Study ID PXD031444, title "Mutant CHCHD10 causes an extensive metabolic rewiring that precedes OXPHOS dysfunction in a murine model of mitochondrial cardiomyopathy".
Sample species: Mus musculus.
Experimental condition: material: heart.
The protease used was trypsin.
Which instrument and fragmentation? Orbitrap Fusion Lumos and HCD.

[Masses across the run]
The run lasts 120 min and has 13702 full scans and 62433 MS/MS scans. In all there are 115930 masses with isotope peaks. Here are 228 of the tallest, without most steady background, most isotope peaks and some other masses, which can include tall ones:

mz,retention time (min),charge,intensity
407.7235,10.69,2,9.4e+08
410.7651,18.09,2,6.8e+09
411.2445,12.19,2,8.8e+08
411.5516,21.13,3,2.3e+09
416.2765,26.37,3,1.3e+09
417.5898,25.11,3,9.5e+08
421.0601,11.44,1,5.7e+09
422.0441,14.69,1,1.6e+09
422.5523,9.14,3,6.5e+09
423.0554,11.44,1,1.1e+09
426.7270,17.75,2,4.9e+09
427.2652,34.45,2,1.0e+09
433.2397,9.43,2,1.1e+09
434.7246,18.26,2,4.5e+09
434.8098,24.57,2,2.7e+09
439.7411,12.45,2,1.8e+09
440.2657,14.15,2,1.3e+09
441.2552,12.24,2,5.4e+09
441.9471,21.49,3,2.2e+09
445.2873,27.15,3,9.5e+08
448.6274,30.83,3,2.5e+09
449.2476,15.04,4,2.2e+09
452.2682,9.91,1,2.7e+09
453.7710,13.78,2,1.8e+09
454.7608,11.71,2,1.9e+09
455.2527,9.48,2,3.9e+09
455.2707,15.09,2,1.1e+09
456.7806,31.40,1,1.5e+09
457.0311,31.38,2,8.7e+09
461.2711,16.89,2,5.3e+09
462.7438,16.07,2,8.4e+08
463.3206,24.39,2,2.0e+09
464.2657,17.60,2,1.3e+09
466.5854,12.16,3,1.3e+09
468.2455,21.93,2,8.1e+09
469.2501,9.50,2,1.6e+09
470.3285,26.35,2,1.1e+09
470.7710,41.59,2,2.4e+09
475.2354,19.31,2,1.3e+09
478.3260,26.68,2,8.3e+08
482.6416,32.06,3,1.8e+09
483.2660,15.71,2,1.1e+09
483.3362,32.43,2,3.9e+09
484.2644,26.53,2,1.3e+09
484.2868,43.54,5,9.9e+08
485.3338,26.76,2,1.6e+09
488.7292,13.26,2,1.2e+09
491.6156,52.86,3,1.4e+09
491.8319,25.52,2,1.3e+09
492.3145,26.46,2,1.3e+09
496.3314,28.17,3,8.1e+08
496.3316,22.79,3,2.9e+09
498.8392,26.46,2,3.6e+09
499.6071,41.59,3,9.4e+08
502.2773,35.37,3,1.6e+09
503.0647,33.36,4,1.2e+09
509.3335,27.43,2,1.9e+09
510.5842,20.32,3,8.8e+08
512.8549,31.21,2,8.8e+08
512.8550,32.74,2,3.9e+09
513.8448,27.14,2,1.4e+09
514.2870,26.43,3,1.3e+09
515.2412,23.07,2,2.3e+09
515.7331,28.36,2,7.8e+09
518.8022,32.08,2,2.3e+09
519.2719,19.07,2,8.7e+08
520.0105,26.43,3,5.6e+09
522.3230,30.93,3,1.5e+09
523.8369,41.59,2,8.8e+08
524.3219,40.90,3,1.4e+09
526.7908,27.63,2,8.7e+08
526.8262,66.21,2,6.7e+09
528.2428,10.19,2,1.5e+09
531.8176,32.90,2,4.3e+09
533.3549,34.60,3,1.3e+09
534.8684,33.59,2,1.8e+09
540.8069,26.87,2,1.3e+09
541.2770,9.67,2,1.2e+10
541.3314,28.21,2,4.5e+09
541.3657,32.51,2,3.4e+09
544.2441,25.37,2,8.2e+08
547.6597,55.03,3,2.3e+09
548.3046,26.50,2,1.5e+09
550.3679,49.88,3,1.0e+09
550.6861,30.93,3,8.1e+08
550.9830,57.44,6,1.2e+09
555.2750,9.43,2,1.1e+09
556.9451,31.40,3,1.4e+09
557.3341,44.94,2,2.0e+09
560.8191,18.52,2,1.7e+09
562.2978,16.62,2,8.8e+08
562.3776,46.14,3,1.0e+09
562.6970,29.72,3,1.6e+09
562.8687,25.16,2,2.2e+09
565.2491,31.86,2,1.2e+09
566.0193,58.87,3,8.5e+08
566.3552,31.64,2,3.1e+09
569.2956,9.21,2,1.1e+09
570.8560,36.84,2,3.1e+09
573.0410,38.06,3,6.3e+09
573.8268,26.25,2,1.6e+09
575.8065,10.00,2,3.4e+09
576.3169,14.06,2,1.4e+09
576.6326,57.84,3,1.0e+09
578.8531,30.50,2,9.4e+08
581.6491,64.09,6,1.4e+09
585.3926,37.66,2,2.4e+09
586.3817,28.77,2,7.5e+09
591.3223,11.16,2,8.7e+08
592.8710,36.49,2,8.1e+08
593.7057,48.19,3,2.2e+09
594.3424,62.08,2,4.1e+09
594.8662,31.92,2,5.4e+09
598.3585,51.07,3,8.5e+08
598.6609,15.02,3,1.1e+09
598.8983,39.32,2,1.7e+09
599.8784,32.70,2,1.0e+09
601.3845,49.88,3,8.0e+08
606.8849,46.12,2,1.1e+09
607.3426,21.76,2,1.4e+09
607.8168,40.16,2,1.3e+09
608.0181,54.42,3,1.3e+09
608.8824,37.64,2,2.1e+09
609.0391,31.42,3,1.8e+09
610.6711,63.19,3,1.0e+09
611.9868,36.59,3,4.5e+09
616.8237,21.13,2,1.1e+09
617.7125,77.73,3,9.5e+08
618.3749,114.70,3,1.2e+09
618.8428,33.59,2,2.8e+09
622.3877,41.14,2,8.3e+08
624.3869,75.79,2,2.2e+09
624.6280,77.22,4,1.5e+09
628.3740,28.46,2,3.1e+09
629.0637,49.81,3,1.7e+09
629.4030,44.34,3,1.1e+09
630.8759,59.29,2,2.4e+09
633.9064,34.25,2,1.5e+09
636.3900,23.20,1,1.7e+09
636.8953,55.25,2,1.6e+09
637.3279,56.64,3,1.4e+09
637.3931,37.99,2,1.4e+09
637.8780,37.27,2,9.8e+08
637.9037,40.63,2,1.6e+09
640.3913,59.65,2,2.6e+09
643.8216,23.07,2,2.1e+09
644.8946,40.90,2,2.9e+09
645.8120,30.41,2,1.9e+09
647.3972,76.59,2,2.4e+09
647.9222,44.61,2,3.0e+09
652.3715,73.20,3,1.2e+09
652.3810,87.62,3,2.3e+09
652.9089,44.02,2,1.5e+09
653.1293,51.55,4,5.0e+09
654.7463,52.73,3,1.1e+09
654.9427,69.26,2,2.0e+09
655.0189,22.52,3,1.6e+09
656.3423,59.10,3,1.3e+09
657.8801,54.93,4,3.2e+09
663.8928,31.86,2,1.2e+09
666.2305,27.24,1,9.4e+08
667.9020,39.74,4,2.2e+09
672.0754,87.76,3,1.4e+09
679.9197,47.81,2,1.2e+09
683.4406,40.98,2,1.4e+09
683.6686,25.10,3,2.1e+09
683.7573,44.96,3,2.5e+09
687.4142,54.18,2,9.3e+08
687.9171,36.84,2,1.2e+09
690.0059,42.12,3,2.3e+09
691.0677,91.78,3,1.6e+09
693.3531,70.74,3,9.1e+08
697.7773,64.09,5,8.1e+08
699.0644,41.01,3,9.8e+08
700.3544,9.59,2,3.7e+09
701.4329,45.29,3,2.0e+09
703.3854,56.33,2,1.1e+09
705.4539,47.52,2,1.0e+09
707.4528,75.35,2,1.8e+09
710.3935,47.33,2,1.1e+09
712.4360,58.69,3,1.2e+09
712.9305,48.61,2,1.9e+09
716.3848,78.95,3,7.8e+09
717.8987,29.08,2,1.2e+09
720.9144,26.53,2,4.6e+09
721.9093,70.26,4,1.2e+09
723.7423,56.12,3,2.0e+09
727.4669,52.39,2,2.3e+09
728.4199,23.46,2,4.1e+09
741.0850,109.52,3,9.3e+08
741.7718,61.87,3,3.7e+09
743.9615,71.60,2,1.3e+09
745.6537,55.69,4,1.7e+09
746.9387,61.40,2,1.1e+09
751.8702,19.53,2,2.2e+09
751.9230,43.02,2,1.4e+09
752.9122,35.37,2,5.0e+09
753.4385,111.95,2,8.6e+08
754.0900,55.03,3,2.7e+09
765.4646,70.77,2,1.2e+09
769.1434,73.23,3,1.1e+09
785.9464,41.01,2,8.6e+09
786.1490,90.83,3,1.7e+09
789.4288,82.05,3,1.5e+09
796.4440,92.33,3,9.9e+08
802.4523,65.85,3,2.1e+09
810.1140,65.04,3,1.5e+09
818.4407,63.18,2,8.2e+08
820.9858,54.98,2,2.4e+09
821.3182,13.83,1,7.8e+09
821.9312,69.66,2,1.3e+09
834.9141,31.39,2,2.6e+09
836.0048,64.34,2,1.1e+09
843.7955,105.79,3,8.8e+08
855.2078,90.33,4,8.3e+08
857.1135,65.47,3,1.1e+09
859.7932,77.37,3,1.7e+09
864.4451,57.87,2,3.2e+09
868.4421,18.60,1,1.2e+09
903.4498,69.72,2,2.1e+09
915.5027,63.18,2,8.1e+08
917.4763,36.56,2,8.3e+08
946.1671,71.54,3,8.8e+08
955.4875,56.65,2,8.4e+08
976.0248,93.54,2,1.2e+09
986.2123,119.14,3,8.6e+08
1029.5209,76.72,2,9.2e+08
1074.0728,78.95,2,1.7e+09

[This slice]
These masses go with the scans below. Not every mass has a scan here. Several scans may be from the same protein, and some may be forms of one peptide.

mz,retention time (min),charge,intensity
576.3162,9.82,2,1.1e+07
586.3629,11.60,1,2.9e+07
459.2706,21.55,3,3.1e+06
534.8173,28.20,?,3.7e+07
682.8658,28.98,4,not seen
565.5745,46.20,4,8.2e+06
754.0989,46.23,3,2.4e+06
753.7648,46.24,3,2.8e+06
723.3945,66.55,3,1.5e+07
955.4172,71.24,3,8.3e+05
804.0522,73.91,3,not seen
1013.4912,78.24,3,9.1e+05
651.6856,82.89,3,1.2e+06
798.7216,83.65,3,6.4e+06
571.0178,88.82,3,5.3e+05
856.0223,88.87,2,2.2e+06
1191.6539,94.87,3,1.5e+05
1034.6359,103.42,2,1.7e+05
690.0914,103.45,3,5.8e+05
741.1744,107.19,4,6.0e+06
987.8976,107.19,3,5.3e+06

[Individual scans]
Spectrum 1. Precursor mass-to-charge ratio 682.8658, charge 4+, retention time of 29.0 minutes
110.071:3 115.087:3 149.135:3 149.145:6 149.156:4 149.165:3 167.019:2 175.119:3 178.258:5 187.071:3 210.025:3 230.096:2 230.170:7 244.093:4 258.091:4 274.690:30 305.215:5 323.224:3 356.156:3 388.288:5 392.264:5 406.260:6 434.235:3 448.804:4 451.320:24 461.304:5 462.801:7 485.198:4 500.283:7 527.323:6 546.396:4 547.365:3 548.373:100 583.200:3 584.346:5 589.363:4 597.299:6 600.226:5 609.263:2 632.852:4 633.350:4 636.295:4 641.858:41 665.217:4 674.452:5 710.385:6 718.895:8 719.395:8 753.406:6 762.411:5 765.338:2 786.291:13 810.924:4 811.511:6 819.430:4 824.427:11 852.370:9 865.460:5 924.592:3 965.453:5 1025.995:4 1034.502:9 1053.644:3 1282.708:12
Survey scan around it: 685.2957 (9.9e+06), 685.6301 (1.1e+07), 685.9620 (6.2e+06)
Assignment: IK(tmtpro)QHLENDPGSNEDADIPK(tmtpro) (firm, 99%)
Peak identities: 451.320 = y1; 548.373 = y2; 274.690 = y2++; 546.396 = b2; 674.452 = b3; 811.511 = b4; 406.260 = b4++; 924.592 = b5; 462.801 = b5++; 1053.644 = b6; 527.323 = b6++; 584.346 = b7++; 1282.708 = b8; 641.858 = b8++; 718.895 = b10++; 762.411 = b11++; 819.430 = b12++; 1034.502 = b16++; 632.852 = b8-H2O++; 633.350 = b8-NH3++; 710.385 = b10-NH3++; 753.406 = b11-H2O++; 810.924 = b12-NH3++; 1025.995 = b16-NH3++; 187.071 = int. DA; 244.093 = int. EN; 356.156 = int. PGSN; 485.198 = int. PGSNE; 600.226 = int. PGSNED; 110.071 = imm H; 305.215 = tag ion; 719.395 = b10++ isotope

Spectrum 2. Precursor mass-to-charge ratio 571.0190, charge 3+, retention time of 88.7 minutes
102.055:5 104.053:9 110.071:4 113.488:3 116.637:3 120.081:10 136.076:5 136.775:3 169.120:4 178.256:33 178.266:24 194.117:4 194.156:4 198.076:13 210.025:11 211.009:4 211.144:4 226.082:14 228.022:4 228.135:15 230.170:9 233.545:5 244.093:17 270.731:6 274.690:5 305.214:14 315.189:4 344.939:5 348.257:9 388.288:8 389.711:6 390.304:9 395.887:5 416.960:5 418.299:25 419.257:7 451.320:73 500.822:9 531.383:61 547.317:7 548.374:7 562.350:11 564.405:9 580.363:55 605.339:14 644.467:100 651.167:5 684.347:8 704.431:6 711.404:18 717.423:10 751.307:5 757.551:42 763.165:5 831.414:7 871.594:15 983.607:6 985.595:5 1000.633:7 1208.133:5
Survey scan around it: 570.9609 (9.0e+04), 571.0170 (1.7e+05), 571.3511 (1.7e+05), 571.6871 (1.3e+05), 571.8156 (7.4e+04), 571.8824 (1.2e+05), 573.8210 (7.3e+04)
Assignment: (tmtpro)-ILLLNEMEK(tmtpro) (firm, 99%)
Peak identities: 451.320 = y1; 580.363 = y2; 711.404 = y3; 418.299 = b1; 531.383 = b2; 644.467 = b3; 757.551 = b4; 871.594 = b5; 1000.633 = b6; 562.350 = y2-H2O; 983.607 = b6-NH3; 390.304 = a1; 226.082 = int. NE-H2O; 228.135 = int. LN; 244.093 = int. NE; 102.055 = imm E; 104.053 = imm M; 305.214 = tag ion

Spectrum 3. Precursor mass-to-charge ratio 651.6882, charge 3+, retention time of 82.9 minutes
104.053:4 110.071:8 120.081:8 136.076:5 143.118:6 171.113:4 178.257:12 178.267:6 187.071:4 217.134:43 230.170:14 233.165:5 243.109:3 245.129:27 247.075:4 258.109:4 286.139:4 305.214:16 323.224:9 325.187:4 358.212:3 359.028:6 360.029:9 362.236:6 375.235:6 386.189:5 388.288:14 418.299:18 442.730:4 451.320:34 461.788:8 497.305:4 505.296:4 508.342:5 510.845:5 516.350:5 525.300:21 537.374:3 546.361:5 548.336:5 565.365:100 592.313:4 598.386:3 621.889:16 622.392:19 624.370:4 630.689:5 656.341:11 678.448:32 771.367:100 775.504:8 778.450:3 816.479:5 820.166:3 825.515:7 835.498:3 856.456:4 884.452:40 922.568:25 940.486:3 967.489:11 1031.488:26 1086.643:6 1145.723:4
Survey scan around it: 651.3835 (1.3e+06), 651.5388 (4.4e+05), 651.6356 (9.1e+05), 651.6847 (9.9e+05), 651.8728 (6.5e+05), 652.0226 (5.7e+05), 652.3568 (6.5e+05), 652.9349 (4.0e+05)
Assignment: (tmtpro)-GYMDLM(ox)PFINK(tmtpro) (firm, 99%)
Peak identities: 451.320 = y1; 565.365 = y2; 678.448 = y3; 825.515 = y4; 922.568 = y5; 461.788 = y5++; 362.236 = b1; 525.300 = b2; 656.341 = b3; 771.367 = b4; 884.452 = b5; 1031.488 = b6; 548.336 = y2-NH3; 967.489 = b6-CH4SO; 497.305 = a2; 856.456 = a5; 217.134 = int. PF-CO; 245.129 = int. PF; 247.075 = int. MD; 358.212 = int. PFI; 104.053 = imm M; 120.081 = imm F; 136.076 = imm Y; 305.214 = tag ion

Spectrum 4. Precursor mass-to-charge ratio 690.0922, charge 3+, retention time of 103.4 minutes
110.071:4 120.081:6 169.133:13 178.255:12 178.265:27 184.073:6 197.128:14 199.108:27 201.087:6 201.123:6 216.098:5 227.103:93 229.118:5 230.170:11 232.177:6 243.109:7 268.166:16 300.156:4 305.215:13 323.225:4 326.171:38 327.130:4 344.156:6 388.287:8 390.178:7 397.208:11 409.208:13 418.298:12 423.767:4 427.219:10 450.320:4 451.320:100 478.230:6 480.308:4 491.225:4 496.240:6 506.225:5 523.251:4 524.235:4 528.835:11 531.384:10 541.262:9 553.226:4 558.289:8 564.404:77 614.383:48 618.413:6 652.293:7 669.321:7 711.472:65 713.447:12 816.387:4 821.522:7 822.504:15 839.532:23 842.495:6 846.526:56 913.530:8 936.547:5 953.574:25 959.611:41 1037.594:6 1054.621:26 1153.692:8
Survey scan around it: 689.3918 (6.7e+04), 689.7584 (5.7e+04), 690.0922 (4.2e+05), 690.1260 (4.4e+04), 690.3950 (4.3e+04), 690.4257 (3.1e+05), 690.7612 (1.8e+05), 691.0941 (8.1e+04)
Assignment: (tmtpro)-IISLDLPVAEVYK(tmtpro) (firm, 99%)
Peak identities: 451.320 = y1; 614.383 = y2; 713.447 = y3; 842.495 = y4; 913.530 = y5; 418.298 = b1; 531.384 = b2; 618.413 = b3; 846.526 = b5; 959.611 = b6; 268.166 = int. PVA; 300.156 = int. VAE; 326.171 = int. DLP; 397.208 = int. PVAE; 305.215 = tag ion

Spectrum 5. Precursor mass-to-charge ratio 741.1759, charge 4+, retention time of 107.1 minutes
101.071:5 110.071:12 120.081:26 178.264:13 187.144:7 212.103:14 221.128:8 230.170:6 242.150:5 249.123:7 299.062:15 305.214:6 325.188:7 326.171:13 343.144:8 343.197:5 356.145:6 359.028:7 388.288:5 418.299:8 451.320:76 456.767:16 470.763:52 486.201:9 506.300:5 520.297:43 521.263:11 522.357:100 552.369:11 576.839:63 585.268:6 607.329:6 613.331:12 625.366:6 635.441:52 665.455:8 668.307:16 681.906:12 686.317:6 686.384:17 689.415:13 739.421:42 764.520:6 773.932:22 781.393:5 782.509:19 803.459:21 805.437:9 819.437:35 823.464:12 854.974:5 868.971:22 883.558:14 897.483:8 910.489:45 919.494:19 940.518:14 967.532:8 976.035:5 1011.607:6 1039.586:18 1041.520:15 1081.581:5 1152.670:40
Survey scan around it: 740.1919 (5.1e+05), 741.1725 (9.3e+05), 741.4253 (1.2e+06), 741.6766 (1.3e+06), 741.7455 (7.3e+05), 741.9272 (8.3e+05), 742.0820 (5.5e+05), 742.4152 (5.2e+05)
Assignment: (tmtpro)-IGVDNHVLPLDC(cam)VTLQTFLAK(tmtpro) (firm, 99%)
Peak identities: 451.320 = y1; 522.357 = y2; 635.441 = y3; 782.509 = y4; 883.558 = y5; 1011.607 = y6; 418.299 = b1; 689.415 = b4; 803.459 = b5; 940.518 = b6; 470.763 = b6++; 1039.586 = b7; 520.297 = b7++; 1152.670 = b8; 576.839 = b8++; 625.366 = b9++; 681.906 = b10++; 739.421 = b11++; 819.437 = b12++; 868.971 = b13++; 919.494 = b14++; 976.035 = b15++; 910.489 = b14-H2O++; 1081.581 = b17-H2O++; 221.128 = int. TF-CO; 242.150 = int. LQ; 249.123 = int. TF; 325.188 = int. TLQ-H2O; 326.171 = int. PLD; 343.197 = int. TLQ; 486.201 = int. PLDC(cam); 585.268 = int. PLDC(cam)V; 686.317 = int. PLDC(cam)VT; 101.071 = imm Q; 110.071 = imm H; 120.081 = imm F; 305.214 = tag ion

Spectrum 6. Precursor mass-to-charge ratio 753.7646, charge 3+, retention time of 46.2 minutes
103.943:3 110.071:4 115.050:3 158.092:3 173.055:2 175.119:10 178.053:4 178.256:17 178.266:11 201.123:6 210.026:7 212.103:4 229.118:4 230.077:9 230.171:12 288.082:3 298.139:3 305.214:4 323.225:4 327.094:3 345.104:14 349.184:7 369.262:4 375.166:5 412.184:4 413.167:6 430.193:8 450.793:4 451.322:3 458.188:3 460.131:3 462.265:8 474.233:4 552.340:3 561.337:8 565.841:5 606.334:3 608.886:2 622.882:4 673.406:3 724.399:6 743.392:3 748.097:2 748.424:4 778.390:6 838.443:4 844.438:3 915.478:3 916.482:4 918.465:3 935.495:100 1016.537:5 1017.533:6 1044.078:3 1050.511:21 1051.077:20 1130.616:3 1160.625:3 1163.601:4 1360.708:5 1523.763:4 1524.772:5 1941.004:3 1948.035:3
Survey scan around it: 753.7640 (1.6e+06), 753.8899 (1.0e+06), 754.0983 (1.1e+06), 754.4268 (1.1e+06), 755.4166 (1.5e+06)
Assignment: (tmtpro)-K(tmtpro)YTEITATHFQGVR (good, 90%)
Peak identities: 175.119 = y1; 606.334 = y5; 743.392 = y6; 844.438 = y7; 915.478 = y8; 1016.537 = y9; 369.262 = b1++; 450.793 = b2++; 565.841 = b4++; 158.092 = y1-NH3; 748.097 = parent-NH3+++; 110.071 = imm H; 305.214 = tag ion; 1017.533 = y9 isotope

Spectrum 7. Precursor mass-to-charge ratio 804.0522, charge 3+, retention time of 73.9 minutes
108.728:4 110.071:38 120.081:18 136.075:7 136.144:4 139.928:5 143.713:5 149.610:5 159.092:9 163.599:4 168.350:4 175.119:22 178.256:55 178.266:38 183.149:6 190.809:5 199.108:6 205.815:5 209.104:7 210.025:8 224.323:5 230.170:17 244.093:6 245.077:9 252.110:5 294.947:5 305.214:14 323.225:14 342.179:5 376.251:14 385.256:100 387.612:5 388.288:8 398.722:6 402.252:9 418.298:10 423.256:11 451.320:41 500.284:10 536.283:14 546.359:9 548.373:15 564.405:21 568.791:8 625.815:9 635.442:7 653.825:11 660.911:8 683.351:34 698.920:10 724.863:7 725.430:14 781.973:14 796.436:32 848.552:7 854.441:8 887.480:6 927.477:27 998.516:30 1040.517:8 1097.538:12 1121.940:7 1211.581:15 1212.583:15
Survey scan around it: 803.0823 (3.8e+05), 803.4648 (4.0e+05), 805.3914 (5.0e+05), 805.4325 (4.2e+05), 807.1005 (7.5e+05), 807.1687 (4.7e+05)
Assignment: (tmtpro)-AC(cam)FLMAHNGWVM(ox)GDDPLR (firm, 99%)
Peak identities: 175.119 = y1; 385.256 = y3; 500.284 = y4; 376.251 = b1; 536.283 = b2; 683.351 = b3; 796.436 = b4; 927.477 = b5; 998.516 = b6; 653.825 = b9++; 854.441 = y8-CH4SO; 1040.517 = y9-CH4SO; 1097.538 = y10-CH4SO; 1211.581 = y11-CH4SO; 209.104 = int. AH; 252.110 = int. HN; 110.071 = imm H; 120.081 = imm F; 159.092 = imm W; 305.214 = tag ion; 1212.583 = y11-CH4SO isotope

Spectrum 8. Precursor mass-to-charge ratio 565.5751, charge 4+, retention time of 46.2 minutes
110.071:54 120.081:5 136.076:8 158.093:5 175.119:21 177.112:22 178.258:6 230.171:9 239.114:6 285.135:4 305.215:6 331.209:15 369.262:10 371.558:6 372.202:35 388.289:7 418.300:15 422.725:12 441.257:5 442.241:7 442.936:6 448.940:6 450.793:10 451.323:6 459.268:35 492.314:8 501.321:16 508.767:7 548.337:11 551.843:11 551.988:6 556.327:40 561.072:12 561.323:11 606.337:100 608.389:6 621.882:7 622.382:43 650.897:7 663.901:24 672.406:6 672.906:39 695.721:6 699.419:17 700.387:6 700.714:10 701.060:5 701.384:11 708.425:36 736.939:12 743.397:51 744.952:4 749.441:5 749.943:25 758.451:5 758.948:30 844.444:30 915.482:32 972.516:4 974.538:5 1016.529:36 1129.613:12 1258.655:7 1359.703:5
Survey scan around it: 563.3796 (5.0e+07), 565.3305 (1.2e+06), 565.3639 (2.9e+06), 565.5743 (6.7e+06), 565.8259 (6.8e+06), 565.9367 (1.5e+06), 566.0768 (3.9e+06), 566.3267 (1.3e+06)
Same neutral mass as scan 6, at another charge and at about the same time. The peaks in common include scan 6's b1++, b2++, y1, y5, y6, y7, y8 and y9.
Assignment: (tmtpro)-K(tmtpro)YTEITATHFQGVR (firm, 99%)
Peak identities: 175.119 = y1; 331.209 = y3; 459.268 = y4; 606.337 = y5; 743.397 = y6; 372.202 = y6++; 844.444 = y7; 422.725 = y7++; 915.482 = y8; 1016.529 = y9; 508.767 = y9++; 1129.613 = y10; 1258.655 = y11; 1359.703 = y12; 369.262 = b1++; 450.793 = b2++; 501.321 = b3++; 622.382 = b5++; 672.906 = b6++; 708.425 = b7++; 758.948 = b8++; 551.988 = b9+++; 695.721 = b13+++; 158.093 = y1-NH3; 441.257 = y4-H2O; 442.241 = y4-NH3; 492.314 = b3-H2O++; 663.901 = b6-H2O++; 699.419 = b7-H2O++; 749.943 = b8-H2O++; 561.072 = parent-H2O++++; 561.323 = parent-NH3++++; 239.114 = int. TH; 285.135 = int. HF; 110.071 = imm H; 120.081 = imm F; 136.076 = imm Y; 305.215 = tag ion

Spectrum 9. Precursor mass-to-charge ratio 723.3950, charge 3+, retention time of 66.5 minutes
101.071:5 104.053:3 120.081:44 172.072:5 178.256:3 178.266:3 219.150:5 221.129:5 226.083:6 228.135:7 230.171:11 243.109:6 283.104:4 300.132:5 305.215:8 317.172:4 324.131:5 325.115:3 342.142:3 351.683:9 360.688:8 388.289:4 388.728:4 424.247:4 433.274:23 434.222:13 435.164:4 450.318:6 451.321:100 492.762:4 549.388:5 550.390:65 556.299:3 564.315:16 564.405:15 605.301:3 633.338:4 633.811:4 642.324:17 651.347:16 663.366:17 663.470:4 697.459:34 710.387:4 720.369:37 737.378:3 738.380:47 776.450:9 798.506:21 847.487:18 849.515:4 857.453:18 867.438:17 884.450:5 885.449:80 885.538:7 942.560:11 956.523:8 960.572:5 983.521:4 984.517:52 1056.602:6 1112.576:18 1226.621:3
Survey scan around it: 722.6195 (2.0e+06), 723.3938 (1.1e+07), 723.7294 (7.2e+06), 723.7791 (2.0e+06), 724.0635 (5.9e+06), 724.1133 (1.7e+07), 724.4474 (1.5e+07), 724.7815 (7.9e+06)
Assignment: (tmtpro)-QMSSFVQNGSTFVK(tmtpro) (firm, 99%)
Peak identities: 451.321 = y1; 550.390 = y2; 697.459 = y3; 798.506 = y4; 885.538 = y5; 942.560 = y6; 1056.602 = y7; 433.274 = b1; 564.315 = b2; 651.347 = b3; 738.380 = b4; 885.449 = b5; 984.517 = b6; 1112.576 = b7; 1226.621 = b8; 633.338 = b3-H2O; 720.369 = b4-H2O; 867.438 = b5-H2O; 710.387 = a4; 857.453 = a5; 956.523 = a6; 172.072 = int. NG; 228.135 = int. VQ; 243.109 = int. QN; 300.132 = int. QNG; 101.071 = imm Q; 104.053 = imm M; 120.081 = imm F; 305.215 = tag ion

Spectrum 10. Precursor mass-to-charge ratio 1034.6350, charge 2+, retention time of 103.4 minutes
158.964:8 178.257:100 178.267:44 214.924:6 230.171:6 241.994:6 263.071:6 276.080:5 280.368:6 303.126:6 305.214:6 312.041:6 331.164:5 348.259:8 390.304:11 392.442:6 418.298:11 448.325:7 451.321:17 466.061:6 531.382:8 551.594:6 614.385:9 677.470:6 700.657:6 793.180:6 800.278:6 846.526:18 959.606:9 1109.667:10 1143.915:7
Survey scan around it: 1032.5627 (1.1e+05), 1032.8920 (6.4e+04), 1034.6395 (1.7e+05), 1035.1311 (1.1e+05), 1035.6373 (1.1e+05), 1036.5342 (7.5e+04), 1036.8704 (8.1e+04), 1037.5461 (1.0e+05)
Same neutral mass as scan 4, in a different charge state and at about the same time. Shared peaks include that scan's b1, b2, b5, b6, y1 and y2.
Assignment: (tmtpro)-IISLDLPVAEVYK(tmtpro) (firm, 99%)
Peak identities: 451.321 = y1; 614.385 = y2; 1109.667 = y7; 418.298 = b1; 531.382 = b2; 846.526 = b5; 959.606 = b6; 390.304 = a1; 305.214 = tag ion

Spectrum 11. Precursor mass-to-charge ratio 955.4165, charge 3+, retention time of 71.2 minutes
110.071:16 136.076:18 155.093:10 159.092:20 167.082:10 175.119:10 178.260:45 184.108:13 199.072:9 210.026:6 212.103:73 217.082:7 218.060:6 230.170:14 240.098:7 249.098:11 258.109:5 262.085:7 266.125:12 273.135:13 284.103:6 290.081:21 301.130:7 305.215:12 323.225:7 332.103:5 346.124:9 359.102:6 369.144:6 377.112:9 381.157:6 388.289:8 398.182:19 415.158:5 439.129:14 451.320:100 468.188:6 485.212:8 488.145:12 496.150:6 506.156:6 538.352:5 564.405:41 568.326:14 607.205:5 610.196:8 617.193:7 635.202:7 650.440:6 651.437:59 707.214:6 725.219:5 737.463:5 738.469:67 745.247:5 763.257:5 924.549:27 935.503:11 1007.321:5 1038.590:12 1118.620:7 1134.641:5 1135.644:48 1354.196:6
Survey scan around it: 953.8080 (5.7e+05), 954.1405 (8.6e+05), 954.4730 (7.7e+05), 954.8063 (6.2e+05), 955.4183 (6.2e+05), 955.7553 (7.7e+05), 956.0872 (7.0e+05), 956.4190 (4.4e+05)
Assignment: C(cam)ESEEQEDGGGC(cam)YDIPNWSSLK(tmtpro) (firm, 99%)
Peak identities: 451.320 = y1; 564.405 = y2; 651.437 = y3; 738.469 = y4; 924.549 = y5; 1038.590 = y6; 1135.644 = y7; 568.326 = y7++; 290.081 = b2; 377.112 = b3; 506.156 = b4; 635.202 = b5; 763.257 = b6; 1007.321 = b8; 1118.620 = y7-NH3; 359.102 = b3-H2O; 488.145 = b4-H2O; 617.193 = b5-H2O; 745.247 = b6-H2O; 262.085 = a2; 607.205 = a5; 184.108 = int. PN-CO; 199.072 = int. ES-H2O; 212.103 = int. PN; 217.082 = int. ES; 218.060 = int. GC(cam); 240.098 = int. EQ-H2O; 258.109 = int. EQ; 273.135 = int. NW-CO; 301.130 = int. NW; 332.103 = int. GGGC(cam); 346.124 = int. ESE; 398.182 = int. PNW; 439.129 = int. C(cam)YD; 485.212 = int. PNWS; 496.150 = int. GC(cam)YD; 136.076 = imm Y; 159.092 = imm W; 305.215 = tag ion

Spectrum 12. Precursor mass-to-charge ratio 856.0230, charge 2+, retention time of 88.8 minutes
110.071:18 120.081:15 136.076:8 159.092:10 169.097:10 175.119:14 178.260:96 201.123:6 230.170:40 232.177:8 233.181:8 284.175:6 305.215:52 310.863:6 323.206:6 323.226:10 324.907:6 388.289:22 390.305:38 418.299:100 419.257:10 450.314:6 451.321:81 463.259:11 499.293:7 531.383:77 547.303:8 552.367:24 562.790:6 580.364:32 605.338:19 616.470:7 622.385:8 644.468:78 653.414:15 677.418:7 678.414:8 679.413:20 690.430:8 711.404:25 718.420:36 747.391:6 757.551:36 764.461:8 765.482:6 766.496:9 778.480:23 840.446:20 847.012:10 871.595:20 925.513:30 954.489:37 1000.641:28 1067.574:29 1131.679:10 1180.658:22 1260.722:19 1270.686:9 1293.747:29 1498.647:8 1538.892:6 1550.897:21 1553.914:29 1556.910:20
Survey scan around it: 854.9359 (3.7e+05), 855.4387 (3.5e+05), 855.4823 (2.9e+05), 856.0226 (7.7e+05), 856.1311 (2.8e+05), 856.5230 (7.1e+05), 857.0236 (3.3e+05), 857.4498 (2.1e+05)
Same neutral mass as scan 2, at another charge and at about the same time. Recurring here: that scan's b2, b3, b4, b5, b6, y1, y2 and y3.
Assignment: (tmtpro)-ILLLNEMEK(tmtpro) (firm, 99%)
Peak identities: 451.321 = y1; 580.364 = y2; 711.404 = y3; 840.446 = y4; 954.489 = y5; 1067.574 = y6; 1180.658 = y7; 1293.747 = y8; 418.299 = b1; 531.383 = b2; 644.468 = b3; 757.551 = b4; 871.595 = b5; 1000.641 = b6; 1131.679 = b7; 1260.722 = b8; 390.305 = a1; 616.470 = a3; 847.012 = parent-H2O++; 305.215 = tag ion

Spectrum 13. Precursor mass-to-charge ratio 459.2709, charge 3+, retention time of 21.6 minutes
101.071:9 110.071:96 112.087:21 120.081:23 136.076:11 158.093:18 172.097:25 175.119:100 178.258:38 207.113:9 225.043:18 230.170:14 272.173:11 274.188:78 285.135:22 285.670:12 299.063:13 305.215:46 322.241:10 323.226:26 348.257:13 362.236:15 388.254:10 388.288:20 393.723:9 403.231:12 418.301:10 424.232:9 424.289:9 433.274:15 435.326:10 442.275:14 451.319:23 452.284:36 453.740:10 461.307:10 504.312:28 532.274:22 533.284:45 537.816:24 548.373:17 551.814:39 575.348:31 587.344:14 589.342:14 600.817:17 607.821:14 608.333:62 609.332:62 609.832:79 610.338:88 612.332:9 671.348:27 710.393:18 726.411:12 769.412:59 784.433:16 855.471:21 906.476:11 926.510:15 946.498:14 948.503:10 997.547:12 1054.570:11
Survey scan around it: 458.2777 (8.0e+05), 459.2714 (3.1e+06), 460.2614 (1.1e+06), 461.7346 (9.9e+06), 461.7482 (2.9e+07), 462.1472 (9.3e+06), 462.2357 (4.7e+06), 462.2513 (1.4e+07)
Assignment: (tmtpro)-GAAAIREEVR (firm, 99%)
Peak identities: 175.119 = y1; 274.188 = y2; 403.231 = y3; 532.274 = y4; 362.236 = b1; 433.274 = b2; 504.312 = b3; 575.348 = b4; 551.814 = b8++; 158.093 = y1-NH3; 671.348 = y5-NH3; 784.433 = y6-NH3; 855.471 = y7-NH3; 926.510 = y8-NH3; 997.547 = y9-NH3; 112.087 = imm R-NH3; 305.215 = tag ion

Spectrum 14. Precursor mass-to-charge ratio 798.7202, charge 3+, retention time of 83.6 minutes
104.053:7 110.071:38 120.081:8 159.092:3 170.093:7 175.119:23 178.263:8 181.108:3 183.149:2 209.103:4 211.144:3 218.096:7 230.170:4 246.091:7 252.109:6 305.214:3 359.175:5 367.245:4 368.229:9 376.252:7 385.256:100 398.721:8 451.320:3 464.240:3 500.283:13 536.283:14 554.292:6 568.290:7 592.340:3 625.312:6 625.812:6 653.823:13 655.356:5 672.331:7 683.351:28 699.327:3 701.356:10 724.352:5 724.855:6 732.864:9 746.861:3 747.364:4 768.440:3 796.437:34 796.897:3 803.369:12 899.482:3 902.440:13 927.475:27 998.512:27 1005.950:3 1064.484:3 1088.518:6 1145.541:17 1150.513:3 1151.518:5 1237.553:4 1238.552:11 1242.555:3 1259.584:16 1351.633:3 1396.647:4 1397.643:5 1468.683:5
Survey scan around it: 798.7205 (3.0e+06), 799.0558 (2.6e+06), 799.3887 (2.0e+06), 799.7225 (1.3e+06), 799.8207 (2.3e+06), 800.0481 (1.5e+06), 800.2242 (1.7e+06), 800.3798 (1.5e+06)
Relative to scan 7, this peptide measures about 16.00 Da lighter. Recurring here: scan 7's b3, b4, b5, b6, b9++, y1, y3 and y4.
Assignment: (tmtpro)-AC(cam)FLMAHNGWVMGDDPLR (firm, 99%)
Peak identities: 175.119 = y1; 385.256 = y3; 500.283 = y4; 672.331 = y6; 803.369 = y7; 902.440 = y8; 1088.518 = y9; 1145.541 = y10; 1259.584 = y11; 1396.647 = y12; 376.252 = b1; 536.283 = b2; 683.351 = b3; 796.437 = b4; 927.475 = b5; 998.512 = b6; 568.290 = b7++; 625.312 = b8++; 653.823 = b9++; 746.861 = b10++; 367.245 = y3-H2O; 368.229 = y3-NH3; 1242.555 = y11-NH3; 655.356 = a3; 768.440 = a4; 899.482 = a5; 181.108 = int. AH-CO; 183.149 = int. PL-CO; 209.103 = int. AH; 211.144 = int. PL; 252.109 = int. HN; 104.053 = imm M; 110.071 = imm H; 120.081 = imm F; 159.092 = imm W; 305.214 = tag ion; 625.812 = b8++ isotope; 747.364 = b10++ isotope; 1397.643 = y12 isotope

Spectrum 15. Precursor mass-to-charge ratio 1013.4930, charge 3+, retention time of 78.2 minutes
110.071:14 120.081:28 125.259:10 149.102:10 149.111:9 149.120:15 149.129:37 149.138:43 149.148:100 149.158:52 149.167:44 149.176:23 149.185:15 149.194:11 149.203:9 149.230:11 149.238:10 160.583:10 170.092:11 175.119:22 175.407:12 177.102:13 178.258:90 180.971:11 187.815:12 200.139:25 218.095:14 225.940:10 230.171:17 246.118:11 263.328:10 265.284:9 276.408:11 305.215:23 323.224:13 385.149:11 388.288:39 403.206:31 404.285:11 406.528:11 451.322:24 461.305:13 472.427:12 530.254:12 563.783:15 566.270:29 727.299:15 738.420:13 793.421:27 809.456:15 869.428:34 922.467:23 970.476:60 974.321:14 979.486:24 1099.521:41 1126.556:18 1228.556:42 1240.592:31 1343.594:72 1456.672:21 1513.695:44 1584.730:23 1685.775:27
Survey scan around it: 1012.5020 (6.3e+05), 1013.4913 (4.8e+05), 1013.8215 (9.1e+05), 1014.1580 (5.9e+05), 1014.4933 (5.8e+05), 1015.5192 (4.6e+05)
Assignment: NMK(tmtpro)DEGFNITAGIDEETGFVYGGNR (firm, 99%)
Peak identities: 175.119 = y1; 403.206 = y4; 566.270 = y5; 869.428 = y8; 970.476 = y9; 1099.521 = y10; 1228.556 = y11; 1343.594 = y12; 1456.672 = y13; 1513.695 = y14; 1584.730 = y15; 1685.775 = y16; 793.421 = b4; 922.467 = b5; 979.486 = b6; 1126.556 = b7; 563.783 = b7++; 1240.592 = b8; 218.095 = a2; 120.081 = imm F; 305.215 = tag ion

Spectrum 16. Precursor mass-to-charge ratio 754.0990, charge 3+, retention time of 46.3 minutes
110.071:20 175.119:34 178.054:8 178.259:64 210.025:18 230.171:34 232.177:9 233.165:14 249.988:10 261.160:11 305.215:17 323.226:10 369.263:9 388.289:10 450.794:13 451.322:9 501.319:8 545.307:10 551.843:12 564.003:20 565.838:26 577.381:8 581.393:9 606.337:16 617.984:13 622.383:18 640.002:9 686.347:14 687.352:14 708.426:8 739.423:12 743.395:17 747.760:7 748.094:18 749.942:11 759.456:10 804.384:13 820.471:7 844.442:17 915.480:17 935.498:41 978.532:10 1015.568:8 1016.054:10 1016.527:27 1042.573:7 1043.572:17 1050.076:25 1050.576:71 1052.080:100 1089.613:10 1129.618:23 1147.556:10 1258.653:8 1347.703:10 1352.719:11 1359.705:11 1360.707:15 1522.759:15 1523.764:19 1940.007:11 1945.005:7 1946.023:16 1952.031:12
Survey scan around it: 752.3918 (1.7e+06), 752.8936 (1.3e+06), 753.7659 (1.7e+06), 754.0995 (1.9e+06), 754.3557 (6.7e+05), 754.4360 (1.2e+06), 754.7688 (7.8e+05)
Assignment: (tmtpro)-K(tmtpro)YTEITATHFQGVR at M+1 (firm, 99%)
Peak identities: 175.119 = y1; 606.337 = y5; 743.395 = y6; 844.442 = y7; 915.480 = y8; 1016.527 = y9; 1129.618 = y10; 1258.653 = y11; 1359.705 = y12; 1522.759 = y13; 369.263 = b1++; 450.794 = b2++; 501.319 = b3++; 565.838 = b4++; 622.383 = b5++; 708.426 = b7++; 749.942 = b8-H2O++; 747.760 = parent-H2O+++; 748.094 = parent-NH3+++; 110.071 = imm H; 305.215 = tag ion; 1360.707 = y12 isotope; 1523.764 = y13 isotope

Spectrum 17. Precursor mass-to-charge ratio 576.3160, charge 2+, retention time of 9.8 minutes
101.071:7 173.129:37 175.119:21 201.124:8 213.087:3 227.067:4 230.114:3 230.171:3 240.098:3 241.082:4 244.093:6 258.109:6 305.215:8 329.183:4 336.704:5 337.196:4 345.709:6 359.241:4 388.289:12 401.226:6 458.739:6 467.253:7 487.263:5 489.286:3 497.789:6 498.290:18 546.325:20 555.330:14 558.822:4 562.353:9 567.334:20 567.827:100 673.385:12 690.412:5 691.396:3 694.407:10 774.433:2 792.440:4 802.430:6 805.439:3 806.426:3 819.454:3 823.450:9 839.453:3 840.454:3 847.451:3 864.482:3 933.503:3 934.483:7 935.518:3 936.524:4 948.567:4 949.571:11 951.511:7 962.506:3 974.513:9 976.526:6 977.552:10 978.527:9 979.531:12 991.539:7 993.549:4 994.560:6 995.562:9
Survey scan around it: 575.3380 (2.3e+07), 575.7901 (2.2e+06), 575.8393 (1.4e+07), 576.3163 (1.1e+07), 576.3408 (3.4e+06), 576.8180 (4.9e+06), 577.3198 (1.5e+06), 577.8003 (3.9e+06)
Assignment: TVQEK(tmtpro)EN (good, 85%)
Peak identities: 694.407 = y3; 823.450 = y4; 951.511 = y5; 201.124 = b2; 329.183 = b3; 244.093 = y2-H2O; 805.439 = y4-H2O; 806.426 = y4-NH3; 933.503 = y5-H2O; 934.483 = y5-NH3; 467.253 = y5-H2O++; 173.129 = a2; 101.071 = imm Q; 305.215 = tag ion

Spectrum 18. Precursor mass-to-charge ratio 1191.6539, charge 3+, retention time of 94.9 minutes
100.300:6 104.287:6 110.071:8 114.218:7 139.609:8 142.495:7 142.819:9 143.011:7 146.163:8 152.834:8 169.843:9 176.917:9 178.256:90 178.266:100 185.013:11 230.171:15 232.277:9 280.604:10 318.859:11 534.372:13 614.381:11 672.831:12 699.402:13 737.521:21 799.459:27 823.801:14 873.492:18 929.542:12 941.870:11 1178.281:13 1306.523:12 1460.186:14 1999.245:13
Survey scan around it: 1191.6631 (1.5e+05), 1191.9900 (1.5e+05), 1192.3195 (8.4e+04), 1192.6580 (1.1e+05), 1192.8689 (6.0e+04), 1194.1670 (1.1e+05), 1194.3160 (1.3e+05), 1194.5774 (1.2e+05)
Assignment: (tmtpro)-K(tmtpro)PVEGYDISFLITNFHTEQMYK(tmtpro) (good, 90%)
Peak identities: 614.381 = y2; 873.492 = y4; 737.521 = b1; 699.402 = b7++; 799.459 = b9++; 929.542 = b11++; 110.071 = imm H

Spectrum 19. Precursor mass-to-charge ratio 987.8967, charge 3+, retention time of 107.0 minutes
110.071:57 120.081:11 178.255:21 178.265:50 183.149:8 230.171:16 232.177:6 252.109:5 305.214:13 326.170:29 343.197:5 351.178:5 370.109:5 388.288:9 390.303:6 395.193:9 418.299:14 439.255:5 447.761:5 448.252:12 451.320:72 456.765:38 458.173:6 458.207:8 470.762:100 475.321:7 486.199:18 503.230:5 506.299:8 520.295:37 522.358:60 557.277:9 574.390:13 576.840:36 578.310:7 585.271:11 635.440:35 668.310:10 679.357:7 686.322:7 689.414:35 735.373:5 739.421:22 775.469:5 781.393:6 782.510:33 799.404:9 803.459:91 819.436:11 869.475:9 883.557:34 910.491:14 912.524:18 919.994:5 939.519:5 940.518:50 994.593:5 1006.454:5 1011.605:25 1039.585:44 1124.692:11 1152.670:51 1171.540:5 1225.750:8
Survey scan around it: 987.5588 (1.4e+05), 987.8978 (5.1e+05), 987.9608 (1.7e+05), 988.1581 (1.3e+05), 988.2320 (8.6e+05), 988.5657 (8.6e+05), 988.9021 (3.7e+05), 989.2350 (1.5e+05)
The same neutral mass as scan 5, at another charge and at about the same time. The peaks in common include scan 5's b8++, b11++, b12++, y1, y2, y3, y4 and y5.
Assignment: (tmtpro)-IGVDNHVLPLDC(cam)VTLQTFLAK(tmtpro) (firm, 99%)
Peak identities: 451.320 = y1; 522.358 = y2; 635.440 = y3; 782.510 = y4; 883.557 = y5; 1124.692 = y7; 1225.750 = y8; 418.299 = b1; 475.321 = b2; 574.390 = b3; 689.414 = b4; 803.459 = b5; 940.518 = b6; 470.762 = b6++; 1039.585 = b7; 520.295 = b7++; 1152.670 = b8; 576.840 = b8++; 739.421 = b11++; 819.436 = b12++; 994.593 = y6-NH3; 910.491 = b14-H2O++; 390.303 = a1; 775.469 = a5; 912.524 = a6; 252.109 = int. NH; 326.170 = int. PLD; 343.197 = int. TLQ; 351.178 = int. NHV; 439.255 = int. LPLD; 486.199 = int. PLDC(cam); 585.271 = int. PLDC(cam)V; 686.322 = int. PLDC(cam)VT; 110.071 = imm H; 120.081 = imm F; 305.214 = tag ion

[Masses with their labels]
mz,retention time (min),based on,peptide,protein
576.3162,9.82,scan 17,TVQEK(tmtpro)EN,Rpl8
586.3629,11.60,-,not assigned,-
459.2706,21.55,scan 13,(tmtpro)-GAAAIREEVR,Ubr4
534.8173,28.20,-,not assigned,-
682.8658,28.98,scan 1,IK(tmtpro)QHLENDPGSNEDADIPK(tmtpro),Txnl1
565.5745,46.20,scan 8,(tmtpro)-K(tmtpro)YTEITATHFQGVR,Agl
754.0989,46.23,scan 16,(tmtpro)-K(tmtpro)YTEITATHFQGVR at M+1,Agl
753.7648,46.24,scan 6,(tmtpro)-K(tmtpro)YTEITATHFQGVR,Agl
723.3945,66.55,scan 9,(tmtpro)-QMSSFVQNGSTFVK(tmtpro),Agl
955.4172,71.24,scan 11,C(cam)ESEEQEDGGGC(cam)YDIPNWSSLK(tmtpro),Agl
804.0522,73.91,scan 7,(tmtpro)-AC(cam)FLMAHNGWVM(ox)GDDPLR,Agl
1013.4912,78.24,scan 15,NMK(tmtpro)DEGFNITAGIDEETGFVYGGNR,Agl
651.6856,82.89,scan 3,(tmtpro)-GYMDLM(ox)PFINK(tmtpro),Txnl1
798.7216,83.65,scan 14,(tmtpro)-AC(cam)FLMAHNGWVMGDDPLR,Agl
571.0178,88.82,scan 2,(tmtpro)-ILLLNEMEK(tmtpro),Agl
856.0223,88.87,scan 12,(tmtpro)-ILLLNEMEK(tmtpro),Agl
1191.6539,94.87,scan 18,(tmtpro)-K(tmtpro)PVEGYDISFLITNFHTEQMYK(tmtpro),Arpc4
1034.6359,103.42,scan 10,(tmtpro)-IISLDLPVAEVYK(tmtpro),Ubr4
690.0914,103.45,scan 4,(tmtpro)-IISLDLPVAEVYK(tmtpro),Ubr4
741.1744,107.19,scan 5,(tmtpro)-IGVDNHVLPLDC(cam)VTLQTFLAK(tmtpro),Agl
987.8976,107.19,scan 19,(tmtpro)-IGVDNHVLPLDC(cam)VTLQTFLAK(tmtpro),Agl

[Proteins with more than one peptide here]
- Scans 1 and 3: 2 peptides of Thioredoxin-like protein 1 (Txnl1, Q8CDN6). These scans cover residues 103-132 of its 289 residues.
- Scans 2, 5, 6, 7, 8, 9, 11, 12, 14, 15, 16 and 19: 7 peptides of Glycogen debranching enzyme (Agl, F8VPN4). These scans cover residues 9-17, 115-135, 452-469, 511-524, 911-932, 1025-1038 and 1229-1253 of its 1532 residues.
- Scans 4, 10 and 13: 2 peptides of E3 ubiquitin-protein ligase UBR4 (Ubr4, A2AN08). These scans cover residues 3914-3923 and 4411-4423 of its 5180 residues.